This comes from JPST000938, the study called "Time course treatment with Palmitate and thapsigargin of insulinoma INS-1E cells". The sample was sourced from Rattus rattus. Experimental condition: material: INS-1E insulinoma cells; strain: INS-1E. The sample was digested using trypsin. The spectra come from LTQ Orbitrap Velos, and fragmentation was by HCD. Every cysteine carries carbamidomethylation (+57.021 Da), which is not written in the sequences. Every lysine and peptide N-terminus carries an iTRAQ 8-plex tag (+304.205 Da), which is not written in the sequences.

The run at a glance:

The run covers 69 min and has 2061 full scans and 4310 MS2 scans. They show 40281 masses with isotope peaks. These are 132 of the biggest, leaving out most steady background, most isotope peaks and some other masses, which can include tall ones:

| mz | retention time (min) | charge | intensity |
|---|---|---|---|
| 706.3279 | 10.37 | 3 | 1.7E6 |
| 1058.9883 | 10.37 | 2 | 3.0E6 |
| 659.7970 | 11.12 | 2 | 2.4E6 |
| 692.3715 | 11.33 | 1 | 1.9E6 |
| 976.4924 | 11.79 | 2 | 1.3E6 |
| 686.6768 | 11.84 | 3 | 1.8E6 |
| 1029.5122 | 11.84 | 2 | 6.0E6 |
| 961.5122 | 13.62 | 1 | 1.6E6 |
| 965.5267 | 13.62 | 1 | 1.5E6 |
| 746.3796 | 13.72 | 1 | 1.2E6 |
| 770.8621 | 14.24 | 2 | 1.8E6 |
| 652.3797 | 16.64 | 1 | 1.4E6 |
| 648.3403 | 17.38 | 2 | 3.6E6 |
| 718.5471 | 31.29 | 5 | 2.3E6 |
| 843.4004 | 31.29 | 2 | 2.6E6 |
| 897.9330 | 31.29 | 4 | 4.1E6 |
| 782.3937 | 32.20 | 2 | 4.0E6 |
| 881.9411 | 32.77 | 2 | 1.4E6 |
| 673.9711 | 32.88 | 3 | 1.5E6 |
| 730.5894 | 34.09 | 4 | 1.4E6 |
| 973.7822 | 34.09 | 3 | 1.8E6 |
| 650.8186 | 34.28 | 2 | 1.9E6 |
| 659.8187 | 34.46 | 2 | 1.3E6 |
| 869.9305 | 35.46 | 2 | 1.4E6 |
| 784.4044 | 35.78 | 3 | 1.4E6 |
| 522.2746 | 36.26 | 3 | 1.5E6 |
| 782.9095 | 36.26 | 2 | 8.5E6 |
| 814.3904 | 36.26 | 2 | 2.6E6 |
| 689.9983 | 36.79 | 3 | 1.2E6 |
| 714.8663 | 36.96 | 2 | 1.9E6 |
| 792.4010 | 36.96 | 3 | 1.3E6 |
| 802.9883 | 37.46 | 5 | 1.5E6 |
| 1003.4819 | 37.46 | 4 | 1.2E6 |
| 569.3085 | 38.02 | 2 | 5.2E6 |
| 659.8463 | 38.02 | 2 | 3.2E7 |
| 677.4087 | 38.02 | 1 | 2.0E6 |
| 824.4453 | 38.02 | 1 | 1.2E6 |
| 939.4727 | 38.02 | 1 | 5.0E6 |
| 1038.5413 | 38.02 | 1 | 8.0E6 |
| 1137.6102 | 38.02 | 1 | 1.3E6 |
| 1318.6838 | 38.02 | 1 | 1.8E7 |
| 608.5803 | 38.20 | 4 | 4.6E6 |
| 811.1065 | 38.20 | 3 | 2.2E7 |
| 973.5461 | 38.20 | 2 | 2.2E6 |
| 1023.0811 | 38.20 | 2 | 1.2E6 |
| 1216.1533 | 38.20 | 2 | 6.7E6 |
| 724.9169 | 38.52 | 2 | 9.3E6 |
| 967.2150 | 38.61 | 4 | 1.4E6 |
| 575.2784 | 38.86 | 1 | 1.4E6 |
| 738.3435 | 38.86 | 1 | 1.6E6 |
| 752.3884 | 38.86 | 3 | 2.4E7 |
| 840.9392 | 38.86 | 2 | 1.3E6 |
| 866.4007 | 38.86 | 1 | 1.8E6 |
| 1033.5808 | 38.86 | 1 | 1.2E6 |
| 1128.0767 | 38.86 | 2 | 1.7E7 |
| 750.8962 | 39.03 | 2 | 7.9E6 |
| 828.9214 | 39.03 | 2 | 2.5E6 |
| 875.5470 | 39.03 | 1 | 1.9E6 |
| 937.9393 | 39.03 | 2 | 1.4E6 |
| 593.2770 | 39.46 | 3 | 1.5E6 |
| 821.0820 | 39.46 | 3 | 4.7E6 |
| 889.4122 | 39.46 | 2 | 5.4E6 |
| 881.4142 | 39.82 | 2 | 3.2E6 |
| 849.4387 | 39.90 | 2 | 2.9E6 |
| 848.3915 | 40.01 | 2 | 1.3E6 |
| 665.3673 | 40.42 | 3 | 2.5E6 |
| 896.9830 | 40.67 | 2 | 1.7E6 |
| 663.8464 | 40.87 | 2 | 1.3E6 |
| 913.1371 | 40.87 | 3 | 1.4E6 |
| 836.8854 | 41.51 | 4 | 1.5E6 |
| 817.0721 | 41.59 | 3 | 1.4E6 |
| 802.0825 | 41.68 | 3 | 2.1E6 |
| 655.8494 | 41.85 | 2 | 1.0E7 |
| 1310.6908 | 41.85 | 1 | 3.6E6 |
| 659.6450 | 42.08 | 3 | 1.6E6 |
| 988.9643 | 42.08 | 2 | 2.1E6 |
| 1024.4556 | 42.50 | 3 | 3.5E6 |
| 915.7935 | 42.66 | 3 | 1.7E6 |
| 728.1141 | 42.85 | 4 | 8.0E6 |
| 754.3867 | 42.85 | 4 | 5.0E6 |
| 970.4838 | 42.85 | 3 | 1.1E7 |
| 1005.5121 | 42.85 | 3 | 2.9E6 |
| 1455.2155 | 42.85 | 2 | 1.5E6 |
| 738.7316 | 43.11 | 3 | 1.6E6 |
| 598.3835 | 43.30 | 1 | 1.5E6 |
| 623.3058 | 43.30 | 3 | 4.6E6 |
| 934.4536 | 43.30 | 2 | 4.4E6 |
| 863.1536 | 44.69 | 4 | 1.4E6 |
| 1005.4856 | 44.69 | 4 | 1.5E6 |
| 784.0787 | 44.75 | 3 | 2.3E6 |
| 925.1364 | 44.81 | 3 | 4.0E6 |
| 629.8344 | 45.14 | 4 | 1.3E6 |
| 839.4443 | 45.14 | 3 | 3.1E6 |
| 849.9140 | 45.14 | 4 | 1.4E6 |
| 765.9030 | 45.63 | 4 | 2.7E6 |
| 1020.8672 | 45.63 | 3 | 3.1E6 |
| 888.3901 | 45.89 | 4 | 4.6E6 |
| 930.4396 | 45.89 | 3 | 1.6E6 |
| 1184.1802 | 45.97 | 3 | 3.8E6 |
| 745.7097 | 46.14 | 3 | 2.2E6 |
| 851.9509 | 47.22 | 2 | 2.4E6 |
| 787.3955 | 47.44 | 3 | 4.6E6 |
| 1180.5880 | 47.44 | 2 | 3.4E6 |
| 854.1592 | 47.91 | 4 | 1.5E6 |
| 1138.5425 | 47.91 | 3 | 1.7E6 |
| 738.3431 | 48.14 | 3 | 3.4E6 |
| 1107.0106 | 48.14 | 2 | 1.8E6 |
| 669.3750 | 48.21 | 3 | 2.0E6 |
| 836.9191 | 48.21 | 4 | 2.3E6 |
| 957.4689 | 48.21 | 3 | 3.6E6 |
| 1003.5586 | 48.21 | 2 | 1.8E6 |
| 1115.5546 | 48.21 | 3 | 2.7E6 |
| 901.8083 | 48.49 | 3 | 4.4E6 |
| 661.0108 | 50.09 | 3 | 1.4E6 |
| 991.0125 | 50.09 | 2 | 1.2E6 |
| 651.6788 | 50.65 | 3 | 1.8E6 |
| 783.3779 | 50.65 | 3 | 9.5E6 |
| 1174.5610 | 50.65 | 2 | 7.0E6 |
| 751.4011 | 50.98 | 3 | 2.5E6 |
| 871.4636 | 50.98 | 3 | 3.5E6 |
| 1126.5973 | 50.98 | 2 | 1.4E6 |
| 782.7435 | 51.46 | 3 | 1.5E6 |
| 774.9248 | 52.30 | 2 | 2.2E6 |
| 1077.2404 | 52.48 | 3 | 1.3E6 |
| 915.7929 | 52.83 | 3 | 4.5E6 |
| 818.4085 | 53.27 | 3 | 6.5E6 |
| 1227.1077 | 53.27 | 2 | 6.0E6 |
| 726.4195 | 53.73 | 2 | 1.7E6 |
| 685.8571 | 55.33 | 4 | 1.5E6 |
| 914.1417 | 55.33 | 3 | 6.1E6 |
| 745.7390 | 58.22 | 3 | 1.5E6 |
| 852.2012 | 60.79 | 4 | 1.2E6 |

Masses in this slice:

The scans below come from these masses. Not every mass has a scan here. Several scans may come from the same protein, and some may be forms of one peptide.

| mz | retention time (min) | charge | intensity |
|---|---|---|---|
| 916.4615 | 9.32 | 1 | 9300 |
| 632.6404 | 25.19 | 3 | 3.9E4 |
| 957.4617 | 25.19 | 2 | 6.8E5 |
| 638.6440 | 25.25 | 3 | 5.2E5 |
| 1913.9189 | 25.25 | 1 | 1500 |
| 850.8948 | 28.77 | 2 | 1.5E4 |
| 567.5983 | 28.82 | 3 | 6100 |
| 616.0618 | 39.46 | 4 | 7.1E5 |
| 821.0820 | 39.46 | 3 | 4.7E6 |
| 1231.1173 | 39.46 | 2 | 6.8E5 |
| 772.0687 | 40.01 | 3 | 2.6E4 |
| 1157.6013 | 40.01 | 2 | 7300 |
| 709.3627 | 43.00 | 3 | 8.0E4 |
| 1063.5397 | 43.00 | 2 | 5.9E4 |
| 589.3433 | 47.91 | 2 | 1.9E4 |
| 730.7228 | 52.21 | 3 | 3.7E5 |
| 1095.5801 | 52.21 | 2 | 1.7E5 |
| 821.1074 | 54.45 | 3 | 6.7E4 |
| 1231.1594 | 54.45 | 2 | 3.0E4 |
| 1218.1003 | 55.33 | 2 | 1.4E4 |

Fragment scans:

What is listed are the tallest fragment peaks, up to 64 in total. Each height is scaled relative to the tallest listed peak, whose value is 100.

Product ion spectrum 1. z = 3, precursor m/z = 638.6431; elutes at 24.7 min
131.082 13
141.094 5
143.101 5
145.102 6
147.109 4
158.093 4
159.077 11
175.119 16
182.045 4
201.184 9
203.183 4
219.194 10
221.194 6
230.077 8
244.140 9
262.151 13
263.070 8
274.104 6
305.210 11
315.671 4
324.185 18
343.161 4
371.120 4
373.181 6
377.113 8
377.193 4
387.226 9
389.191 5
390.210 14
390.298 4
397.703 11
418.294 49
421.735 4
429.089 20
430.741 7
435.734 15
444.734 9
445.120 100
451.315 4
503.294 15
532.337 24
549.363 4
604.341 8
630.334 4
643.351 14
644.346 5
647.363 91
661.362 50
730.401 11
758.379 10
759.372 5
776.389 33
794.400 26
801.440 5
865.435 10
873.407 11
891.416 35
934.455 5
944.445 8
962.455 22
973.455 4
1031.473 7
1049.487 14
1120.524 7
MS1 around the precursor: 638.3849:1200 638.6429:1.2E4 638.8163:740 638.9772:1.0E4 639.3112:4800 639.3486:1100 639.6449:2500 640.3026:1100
ID: LNDM(+15.99)ASADDGTLQSR (prob. 0.99)
Source protein: Ran-binding protein 3 (Ranbp3, A0A8I5ZVI9, Rattus norvegicus)
Assigned peaks: y(1) 175.119, y(2) 262.151, y(3) 390.210, y(4) 503.294, y(5) 604.341, y(6) 661.362, y(7) 776.389, y(8) 891.416, y(9) 962.455, y(10) 1049.487, y(11) 1120.524, b(1) 418.294, b(2) 532.337, b(3) 647.363, b(4) 794.400, b(5) 865.435, y(1)-17 158.093, y(2)-18 244.140, y(3)-17 373.181, y(6)-18 643.351, y(7)-18 758.379, y(8)-18 873.407, y(9)-18 944.445, y(10)-18 1031.473, b(3)-17 630.334, b(4)-64 730.401, b(5)-64 801.440, b(6)-18 934.455, a(1) 390.298, internal AS-28 131.082, internal AS 159.077, internal ND 230.077, internal DM(+15.99) 263.070, internal SAD 274.104, internal NDM(+15.99) 377.113, cleaved tag 305.210, y(6)-18 iso1 644.346, y(7)-18 iso1 759.372

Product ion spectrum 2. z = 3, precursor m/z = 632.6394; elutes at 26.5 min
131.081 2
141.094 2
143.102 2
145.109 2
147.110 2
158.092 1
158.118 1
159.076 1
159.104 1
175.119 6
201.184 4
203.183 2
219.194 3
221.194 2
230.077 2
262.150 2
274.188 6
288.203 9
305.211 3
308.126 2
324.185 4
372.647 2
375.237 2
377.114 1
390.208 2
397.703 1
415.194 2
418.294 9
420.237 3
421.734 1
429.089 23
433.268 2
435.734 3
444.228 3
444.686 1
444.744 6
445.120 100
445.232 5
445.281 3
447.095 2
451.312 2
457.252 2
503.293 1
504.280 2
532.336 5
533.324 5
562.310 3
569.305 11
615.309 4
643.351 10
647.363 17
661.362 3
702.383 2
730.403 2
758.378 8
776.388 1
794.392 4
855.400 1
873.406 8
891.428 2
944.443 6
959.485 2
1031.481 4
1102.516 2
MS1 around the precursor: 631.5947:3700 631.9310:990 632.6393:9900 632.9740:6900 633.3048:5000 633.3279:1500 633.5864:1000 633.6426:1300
ID: LNDM(+15.99)ASADDGT(-18.01)LQSR (prob. 0.35) / LNDM(+15.99)ASADD(-18.01)GTLQSR (prob. 0.25) / LNDM(+15.99)ASAD(-18.01)DGTLQSR (prob. 0.25)
These differ only in where the modification sits.
Source protein: Ran-binding protein 3 (Ranbp3, A0A8I5ZVI9, Rattus norvegicus)
Assigned peaks, assuming the first: y(1) 175.119, y(2) 262.150, y(3) 390.208, y(4) 503.293, y(6) 643.351, y(7) 758.378, y(8) 873.406, y(9) 944.443, y(10) 1031.481, y(11) 1102.516, b(1) 418.294, b(2) 532.336, b(3) 647.363, b(4) 794.392, y(1)-17 158.092, y(5)-17 569.305, y(8)-18 855.400, b(4)-64 730.403, b(4)-18 776.388, internal NDM(+15.99) 377.114, cleaved tag 305.211

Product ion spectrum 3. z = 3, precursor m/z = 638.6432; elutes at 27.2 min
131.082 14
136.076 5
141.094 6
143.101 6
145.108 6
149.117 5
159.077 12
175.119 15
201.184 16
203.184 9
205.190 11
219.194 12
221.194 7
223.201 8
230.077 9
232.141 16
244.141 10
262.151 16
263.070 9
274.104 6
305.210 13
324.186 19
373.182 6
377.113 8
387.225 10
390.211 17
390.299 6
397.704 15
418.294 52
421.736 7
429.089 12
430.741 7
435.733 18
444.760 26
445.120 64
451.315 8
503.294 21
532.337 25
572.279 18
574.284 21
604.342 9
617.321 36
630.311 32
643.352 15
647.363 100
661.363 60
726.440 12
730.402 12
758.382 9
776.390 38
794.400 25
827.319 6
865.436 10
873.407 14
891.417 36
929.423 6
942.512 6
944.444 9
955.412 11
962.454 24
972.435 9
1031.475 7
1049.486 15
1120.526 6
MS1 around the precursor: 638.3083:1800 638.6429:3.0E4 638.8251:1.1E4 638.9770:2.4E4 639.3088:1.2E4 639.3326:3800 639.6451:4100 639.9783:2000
The same precursor as scan 1, but 2 min later. Shared peaks include scan 1's y(4), y(5), y(6), y(7), y(8), y(9), y(10) and y(11).
ID: LNDM(+15.99)ASADDGTLQSR (prob. 0.99)
Source protein: Ran-binding protein 3 (Ranbp3, A0A8I5ZVI9, Rattus norvegicus)
Assigned peaks: y(1) 175.119, y(2) 262.151, y(3) 390.211, y(4) 503.294, y(5) 604.342, y(6) 661.363, y(7) 776.390, y(8) 891.417, y(9) 962.454, y(10) 1049.486, y(11) 1120.526, b(1) 418.294, b(2) 532.337, b(3) 647.363, b(4) 794.400, b(5) 865.436, y(2)-18 244.141, y(3)-17 373.182, y(6)-18 643.352, y(7)-18 758.382, y(8)-18 873.407, y(9)-18 944.444, y(10)-18 1031.475, b(4)-64 730.402, a(1) 390.299, internal AS-28 131.082, internal AS 159.077, internal ND 230.077, internal DM(+15.99) 263.070, internal SAD 274.104, internal NDM(+15.99) 377.113, cleaved tag 305.210

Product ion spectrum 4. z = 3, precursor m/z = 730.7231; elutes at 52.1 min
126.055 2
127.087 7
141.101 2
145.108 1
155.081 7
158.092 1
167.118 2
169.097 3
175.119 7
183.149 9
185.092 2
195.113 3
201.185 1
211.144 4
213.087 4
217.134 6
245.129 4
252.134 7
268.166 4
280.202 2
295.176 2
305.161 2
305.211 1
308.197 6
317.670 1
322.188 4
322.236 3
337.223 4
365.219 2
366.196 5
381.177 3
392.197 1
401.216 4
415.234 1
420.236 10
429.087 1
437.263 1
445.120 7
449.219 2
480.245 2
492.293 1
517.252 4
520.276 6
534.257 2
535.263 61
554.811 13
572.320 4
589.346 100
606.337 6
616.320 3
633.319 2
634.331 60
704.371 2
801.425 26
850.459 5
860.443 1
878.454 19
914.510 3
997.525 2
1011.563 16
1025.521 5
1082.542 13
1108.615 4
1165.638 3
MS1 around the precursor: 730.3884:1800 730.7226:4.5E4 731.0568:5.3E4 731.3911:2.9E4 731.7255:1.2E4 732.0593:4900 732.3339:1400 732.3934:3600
ID: DDVPFFGPPLPDPAVFR (prob. 0.99)
Source protein: Rap1 GTPase-activating protein (Rap1gap, A0A8I5ZN32, Rattus norvegicus)
Assigned peaks: y(1) 175.119, y(2) 322.188, y(4) 492.293, y(5) 589.346, y(5)^2 295.176, y(6) 704.371, y(7) 801.425, y(7)^2 401.216, y(8) 914.510, y(9) 1011.563, y(10) 1108.615, y(10)^2 554.811, y(11) 1165.638, b(1) 420.236, b(2) 535.263, b(3) 634.331, b(5) 878.454, b(6) 1025.521, b(7) 1082.542, y(1)-17 158.092, y(2)-17 305.161, y(5)-17 572.320, b(2)-18 517.252, b(3)-18 616.320, b(5)-18 860.443, a(3) 606.337, a(5) 850.459, a(6) 997.525, internal GP-28 127.087, internal PA-28 141.101, internal GP 155.081, internal PP-28 167.118, internal PA 169.097, internal PL-28 183.149, internal PD-28 185.092, internal PP 195.113, internal PL 211.144, internal PD 213.087, internal PF-28 217.134, internal PF 245.129, internal GPP 252.134, internal PAV 268.166, internal PPL 308.197, internal GPPL 365.219, internal PDPA 381.177, internal PFF 392.197, internal PAVF 415.234, internal PFFG 449.219, internal PDPAV 480.245, internal PPLPD 520.276, cleaved tag 305.211

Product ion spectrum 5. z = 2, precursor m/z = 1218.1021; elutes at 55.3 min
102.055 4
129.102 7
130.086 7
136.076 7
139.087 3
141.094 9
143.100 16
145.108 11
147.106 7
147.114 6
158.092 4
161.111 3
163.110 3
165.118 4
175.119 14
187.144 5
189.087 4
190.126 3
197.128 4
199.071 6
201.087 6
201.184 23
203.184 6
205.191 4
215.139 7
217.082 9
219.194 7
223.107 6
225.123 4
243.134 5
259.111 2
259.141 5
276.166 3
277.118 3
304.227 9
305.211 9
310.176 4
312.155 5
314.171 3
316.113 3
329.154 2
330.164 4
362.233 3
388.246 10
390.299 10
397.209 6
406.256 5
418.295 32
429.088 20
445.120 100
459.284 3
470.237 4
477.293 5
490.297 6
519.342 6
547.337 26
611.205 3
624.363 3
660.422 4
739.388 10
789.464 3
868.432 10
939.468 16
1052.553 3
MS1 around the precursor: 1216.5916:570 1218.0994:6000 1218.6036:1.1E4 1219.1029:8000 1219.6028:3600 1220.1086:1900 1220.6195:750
ID: no reliable match

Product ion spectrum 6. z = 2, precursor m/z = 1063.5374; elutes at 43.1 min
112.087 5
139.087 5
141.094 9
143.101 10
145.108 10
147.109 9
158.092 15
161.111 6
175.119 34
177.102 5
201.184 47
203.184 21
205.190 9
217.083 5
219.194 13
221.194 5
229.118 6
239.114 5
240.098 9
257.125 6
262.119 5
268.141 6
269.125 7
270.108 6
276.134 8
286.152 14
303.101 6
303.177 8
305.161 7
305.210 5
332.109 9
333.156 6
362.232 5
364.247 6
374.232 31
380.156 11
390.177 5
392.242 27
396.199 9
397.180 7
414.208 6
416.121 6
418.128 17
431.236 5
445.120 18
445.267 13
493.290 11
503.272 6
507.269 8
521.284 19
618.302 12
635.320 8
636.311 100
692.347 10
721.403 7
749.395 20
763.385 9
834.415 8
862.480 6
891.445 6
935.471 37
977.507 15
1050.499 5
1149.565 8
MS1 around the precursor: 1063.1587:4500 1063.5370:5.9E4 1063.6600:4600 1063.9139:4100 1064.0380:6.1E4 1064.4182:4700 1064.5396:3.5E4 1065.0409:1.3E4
ID: SEDLLDVDTAAGGFQQR (prob. 0.99)
Source protein: F-box only protein 3 (Fbxo3, D4ABP9, Rattus norvegicus)
Assigned peaks: y(1) 175.119, y(2) 303.177, y(3) 431.236, y(5) 635.320, y(6) 692.347, y(7) 763.385, y(8) 834.415, y(9) 935.471, y(10) 1050.499, y(11) 1149.565, b(1) 392.242, b(2) 521.284, b(3) 636.311, b(4) 749.395, b(5) 862.480, b(6) 977.507, y(1)-17 158.092, y(2)-17 286.152, y(3)-17 414.208, b(2)-18 503.272, b(3)-18 618.302, a(1) 364.247, a(2) 493.290, a(4) 721.403, internal DT 217.083, internal DL 229.118, internal QQ 257.125, internal GGF 262.119, internal FQ 276.134, internal GFQ 333.156, internal GGFQ 390.177, imm(R-17) 112.087, cleaved tag 305.210

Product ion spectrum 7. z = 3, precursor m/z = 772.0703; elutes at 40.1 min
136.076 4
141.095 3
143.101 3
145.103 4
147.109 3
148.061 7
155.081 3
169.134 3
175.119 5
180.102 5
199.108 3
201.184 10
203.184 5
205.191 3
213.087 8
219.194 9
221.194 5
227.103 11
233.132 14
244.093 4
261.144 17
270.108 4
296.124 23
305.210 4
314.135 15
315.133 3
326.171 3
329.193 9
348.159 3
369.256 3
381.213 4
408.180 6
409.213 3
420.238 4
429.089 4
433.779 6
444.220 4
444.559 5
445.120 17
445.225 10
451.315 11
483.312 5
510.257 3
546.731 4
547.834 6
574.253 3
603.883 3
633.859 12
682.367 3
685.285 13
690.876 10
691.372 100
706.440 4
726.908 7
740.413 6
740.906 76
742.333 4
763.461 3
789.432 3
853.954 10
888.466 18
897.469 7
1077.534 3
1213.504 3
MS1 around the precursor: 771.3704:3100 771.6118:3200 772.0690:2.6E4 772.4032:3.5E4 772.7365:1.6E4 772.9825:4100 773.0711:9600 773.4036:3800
ID: KEVEGDDVPESIM(+15.99)LE (prob. 0.99)
Source protein: Heterogeneous nuclear ribonucleoprotein U-like protein 2 (Hnrnpul2, A6HZV0, Rattus norvegicus)
Assigned peaks: y(1) 148.061, y(2) 261.144, y(3) 408.180, b(1)^2 369.256, b(2)^2 433.779, b(3)^2 483.312, b(4)^2 547.834, b(6)^2 633.859, b(7)^2 691.372, b(8)^2 740.906, b(9)^2 789.432, b(10)^2 853.954, b(11)^2 897.469, b(7)-18^2 682.367, b(11)-18^2 888.466, internal PE-28 199.108, internal PE 227.103, internal PES-18 296.124, internal PES 314.135, internal VPE 326.171, internal SIM(+15.99) 348.159, internal PESIM(+15.99) 574.253, cleaved tag 305.210, internal PES iso1 315.133

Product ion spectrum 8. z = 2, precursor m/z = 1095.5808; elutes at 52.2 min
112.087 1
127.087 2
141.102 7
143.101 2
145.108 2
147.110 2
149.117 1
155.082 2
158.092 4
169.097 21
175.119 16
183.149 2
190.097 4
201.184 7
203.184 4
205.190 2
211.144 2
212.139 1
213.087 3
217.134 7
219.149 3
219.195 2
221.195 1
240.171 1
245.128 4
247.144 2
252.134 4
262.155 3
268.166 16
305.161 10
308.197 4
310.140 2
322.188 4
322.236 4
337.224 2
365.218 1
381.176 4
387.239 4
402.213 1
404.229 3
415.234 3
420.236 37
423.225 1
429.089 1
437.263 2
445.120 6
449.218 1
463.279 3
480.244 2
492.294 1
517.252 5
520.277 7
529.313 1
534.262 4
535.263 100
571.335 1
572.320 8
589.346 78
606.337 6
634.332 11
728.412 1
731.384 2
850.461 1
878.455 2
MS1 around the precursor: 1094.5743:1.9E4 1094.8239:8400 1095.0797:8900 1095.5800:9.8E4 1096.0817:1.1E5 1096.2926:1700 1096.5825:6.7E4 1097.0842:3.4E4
Same neutral mass as scan 4, at another charge and at about the same time. The peaks in common include that scan's b(1), b(2), b(3), b(5), y(1), y(2), y(4) and y(5).
ID: DDVPFFGPPLPDPAVFR (prob. 0.99)
Source protein: Rap1 GTPase-activating protein (Rap1gap, A0A8I5ZN32, Rattus norvegicus)
Assigned peaks: y(1) 175.119, y(2) 322.188, y(4) 492.294, y(5) 589.346, b(1) 420.236, b(2) 535.263, b(3) 634.332, b(4) 731.384, b(5) 878.455, y(1)-17 158.092, y(2)-17 305.161, y(3)-17 404.229, y(5)-17 572.320, b(2)-18 517.252, a(3) 606.337, a(5) 850.461, internal GP-28 127.087, internal PA-28 141.102, internal GP 155.082, internal PA 169.097, internal PL-28 183.149, internal PL 211.144, internal PD 213.087, internal PF-28 217.134, internal VF-28 219.149, internal PF 245.128, internal VF 247.144, internal GPP 252.134, internal PAV 268.166, internal PPL 308.197, internal PDP 310.140, internal GPPL 365.218, internal PDPA 381.176, internal PAVF 415.234, internal PLPD 423.225, internal PFFG 449.218, internal PDPAV 480.244, internal PPLPD 520.277, imm(R-17) 112.087

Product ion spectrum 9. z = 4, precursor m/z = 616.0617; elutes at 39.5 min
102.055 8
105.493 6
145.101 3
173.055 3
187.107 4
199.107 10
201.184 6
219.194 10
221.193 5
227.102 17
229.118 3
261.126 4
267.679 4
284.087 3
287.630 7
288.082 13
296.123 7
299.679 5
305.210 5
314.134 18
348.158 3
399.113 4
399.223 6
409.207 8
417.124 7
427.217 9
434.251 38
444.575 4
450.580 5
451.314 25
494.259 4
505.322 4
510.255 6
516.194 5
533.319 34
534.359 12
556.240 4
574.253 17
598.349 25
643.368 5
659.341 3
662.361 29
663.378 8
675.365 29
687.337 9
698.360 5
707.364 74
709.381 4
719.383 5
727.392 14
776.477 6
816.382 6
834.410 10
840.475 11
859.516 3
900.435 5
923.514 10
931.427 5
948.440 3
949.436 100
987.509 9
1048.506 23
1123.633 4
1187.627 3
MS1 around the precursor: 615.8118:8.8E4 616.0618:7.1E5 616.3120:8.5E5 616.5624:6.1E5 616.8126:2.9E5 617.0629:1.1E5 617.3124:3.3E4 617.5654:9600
ID: EVEGDDVPESIM(+15.99)LEM(+15.99)K (prob. 0.99)
Source protein: Heterogeneous nuclear ribonucleoprotein U-like protein 2 (Hnrnpul2, A6HZV0, Rattus norvegicus)
Assigned peaks: y(1) 451.314, y(2) 598.349, y(2)^2 299.679, y(3) 727.392, y(4) 840.475, y(5) 987.509, y(5)^2 494.259, y(7) 1187.627, y(9)^2 707.364, y(13)^2 900.435, b(1) 434.251, b(2) 533.319, b(3) 662.361, b(4) 719.383, b(5) 834.410, b(6) 949.436, b(7) 1048.506, y(2)-64 534.359, y(2)-64^2 267.679, y(3)-18 709.381, y(4)-64 776.477, y(5)-64 923.514, y(7)-64 1123.633, y(9)-64^2 675.365, y(9)-18^2 698.360, b(6)-18 931.427, a(2) 505.322, internal GD 173.055, internal PE-28 199.107, internal PE 227.102, internal VE 229.118, internal IM(+15.99) 261.126, internal GDD 288.082, internal PES-18 296.123, internal PES 314.134, internal SIM(+15.99) 348.158, internal EGDD 417.124, internal PESI 427.217, internal PESIM(+15.99) 574.253, internal PESIM(+15.99)L 687.337, imm(E) 102.055, cleaved tag 305.210

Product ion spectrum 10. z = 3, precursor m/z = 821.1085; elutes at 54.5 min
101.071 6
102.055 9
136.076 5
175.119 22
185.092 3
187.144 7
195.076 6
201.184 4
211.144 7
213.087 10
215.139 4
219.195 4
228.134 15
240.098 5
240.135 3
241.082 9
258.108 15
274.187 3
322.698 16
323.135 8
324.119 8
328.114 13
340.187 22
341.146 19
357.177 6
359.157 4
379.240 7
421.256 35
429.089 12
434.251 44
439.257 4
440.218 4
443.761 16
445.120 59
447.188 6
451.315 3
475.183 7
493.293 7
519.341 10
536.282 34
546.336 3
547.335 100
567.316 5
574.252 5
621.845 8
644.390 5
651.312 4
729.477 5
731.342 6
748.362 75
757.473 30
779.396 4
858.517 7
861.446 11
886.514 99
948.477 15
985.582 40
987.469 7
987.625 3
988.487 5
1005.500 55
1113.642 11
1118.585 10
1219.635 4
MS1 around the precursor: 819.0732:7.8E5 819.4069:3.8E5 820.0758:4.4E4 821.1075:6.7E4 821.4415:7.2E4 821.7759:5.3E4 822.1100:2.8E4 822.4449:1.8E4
ID: ELPLEVQETLGSIPDDFVR (prob. 0.99)
Source protein: Serine/threonine-protein kinase/endoribonuclease IRE1 (Ern1, A0A0G2K2H4, Rattus norvegicus)
Assigned peaks: y(1) 175.119, y(2) 274.187, y(3) 421.256, y(4) 536.282, y(5) 651.312, y(6) 748.362, y(7) 861.446, y(8) 948.477, y(9) 1005.500, y(10) 1118.585, y(11) 1219.635, b(1) 434.251, b(2) 547.335, b(3) 644.390, b(4) 757.473, b(5) 886.514, b(6) 985.582, b(7) 1113.642, y(6)-17 731.342, y(14)-18^2 779.396, a(2) 519.341, a(4) 729.477, a(5) 858.517, internal PD-28 185.092, internal TL-28 187.144, internal LP 211.144, internal PD 213.087, internal TL 215.139, internal VQ 228.134, internal QE-18 240.098, internal QE 258.108, internal PDD 328.114, internal PLE 340.187, internal QET-18 341.146, internal EVQ 357.177, internal QET 359.157, internal PLEV 439.257, internal PDDF 475.183, internal PLEVQ 567.316, internal PDDFV 574.252, imm(Q) 101.071, imm(E) 102.055

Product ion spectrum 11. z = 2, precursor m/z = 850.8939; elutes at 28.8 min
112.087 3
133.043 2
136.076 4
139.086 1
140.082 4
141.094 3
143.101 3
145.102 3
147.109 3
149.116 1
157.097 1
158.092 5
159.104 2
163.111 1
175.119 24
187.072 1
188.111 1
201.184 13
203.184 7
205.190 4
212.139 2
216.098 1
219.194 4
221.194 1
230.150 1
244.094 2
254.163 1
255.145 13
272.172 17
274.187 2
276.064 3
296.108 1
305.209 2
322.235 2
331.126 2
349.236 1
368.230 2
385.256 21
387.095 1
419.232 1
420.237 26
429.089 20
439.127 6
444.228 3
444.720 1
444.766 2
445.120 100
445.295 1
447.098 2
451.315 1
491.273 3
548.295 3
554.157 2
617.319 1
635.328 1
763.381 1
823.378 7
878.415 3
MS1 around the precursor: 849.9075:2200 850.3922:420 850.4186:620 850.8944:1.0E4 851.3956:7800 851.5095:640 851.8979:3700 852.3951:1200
ID: DAGSQDCYDIPR (prob. 0.99)
Source protein: GRB2-associated binding protein 1 (Gab1, A0ABK0M2Z7, Rattus norvegicus)
Assigned peaks: y(1) 175.119, y(2) 272.172, y(3) 385.256, y(6) 823.378, b(1) 420.237, b(2) 491.273, b(3) 548.295, b(4) 635.328, b(5) 763.381, b(6) 878.415, y(1)-17 158.092, y(2)-18 254.163, y(2)-17 255.145, y(3)-17 368.230, b(4)-18 617.319, internal AGS 216.098, internal SQD 331.126, internal DCY 439.127, internal DCYD 554.157, imm(R-17) 112.087, imm(C(cam)) 133.043, imm(Y) 136.076, cleaved tag 305.209

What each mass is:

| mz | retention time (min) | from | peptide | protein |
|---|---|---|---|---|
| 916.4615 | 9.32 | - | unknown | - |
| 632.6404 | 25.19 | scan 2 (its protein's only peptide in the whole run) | LNDM(+15.99)ASADDGT(-18.01)LQSR (site uncertain) | Ranbp3 (rests on one peptide) |
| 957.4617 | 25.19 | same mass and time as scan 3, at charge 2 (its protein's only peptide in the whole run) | LNDM(+15.99)ASADDGTLQSR | Ranbp3 (rests on one peptide) |
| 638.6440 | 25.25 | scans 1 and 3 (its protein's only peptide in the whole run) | LNDM(+15.99)ASADDGTLQSR | Ranbp3 (rests on one peptide) |
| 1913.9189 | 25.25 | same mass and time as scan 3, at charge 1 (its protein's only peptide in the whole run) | LNDM(+15.99)ASADDGTLQSR | Ranbp3 (rests on one peptide) |
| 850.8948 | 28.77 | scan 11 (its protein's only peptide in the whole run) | DAGSQDCYDIPR | Gab1 (rests on one peptide) |
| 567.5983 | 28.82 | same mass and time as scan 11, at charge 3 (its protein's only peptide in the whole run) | DAGSQDCYDIPR | Gab1 (rests on one peptide) |
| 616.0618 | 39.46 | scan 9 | EVEGDDVPESIM(+15.99)LEM(+15.99)K | Hnrnpul2 |
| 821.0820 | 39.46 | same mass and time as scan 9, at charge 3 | EVEGDDVPESIM(+15.99)LEM(+15.99)K | Hnrnpul2 |
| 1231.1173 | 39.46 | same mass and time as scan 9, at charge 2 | EVEGDDVPESIM(+15.99)LEM(+15.99)K | Hnrnpul2 |
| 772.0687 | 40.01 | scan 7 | KEVEGDDVPESIM(+15.99)LE | Hnrnpul2 |
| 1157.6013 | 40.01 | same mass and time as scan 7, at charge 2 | KEVEGDDVPESIM(+15.99)LE | Hnrnpul2 |
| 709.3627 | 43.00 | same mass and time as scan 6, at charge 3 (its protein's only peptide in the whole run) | SEDLLDVDTAAGGFQQR | Fbxo3 (rests on one peptide) |
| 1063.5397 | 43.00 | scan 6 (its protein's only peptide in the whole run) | SEDLLDVDTAAGGFQQR | Fbxo3 (rests on one peptide) |
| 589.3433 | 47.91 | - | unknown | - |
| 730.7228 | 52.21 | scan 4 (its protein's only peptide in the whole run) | DDVPFFGPPLPDPAVFR | Rap1gap (rests on one peptide) |
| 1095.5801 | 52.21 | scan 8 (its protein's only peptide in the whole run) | DDVPFFGPPLPDPAVFR | Rap1gap (rests on one peptide) |
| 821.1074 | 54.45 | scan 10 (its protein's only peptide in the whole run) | ELPLEVQETLGSIPDDFVR | Ern1 (rests on one peptide) |
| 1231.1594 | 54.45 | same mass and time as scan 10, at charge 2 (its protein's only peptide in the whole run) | ELPLEVQETLGSIPDDFVR | Ern1 (rests on one peptide) |
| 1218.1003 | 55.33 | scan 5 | unknown | - |

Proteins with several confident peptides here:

- Scans 7 and 9: 2 peptides of Heterogeneous nuclear ribonucleoprotein U-like protein 2 (Hnrnpul2, A6HZV0, Rattus norvegicus). These scans cover residues 588-604 of its 758 residues.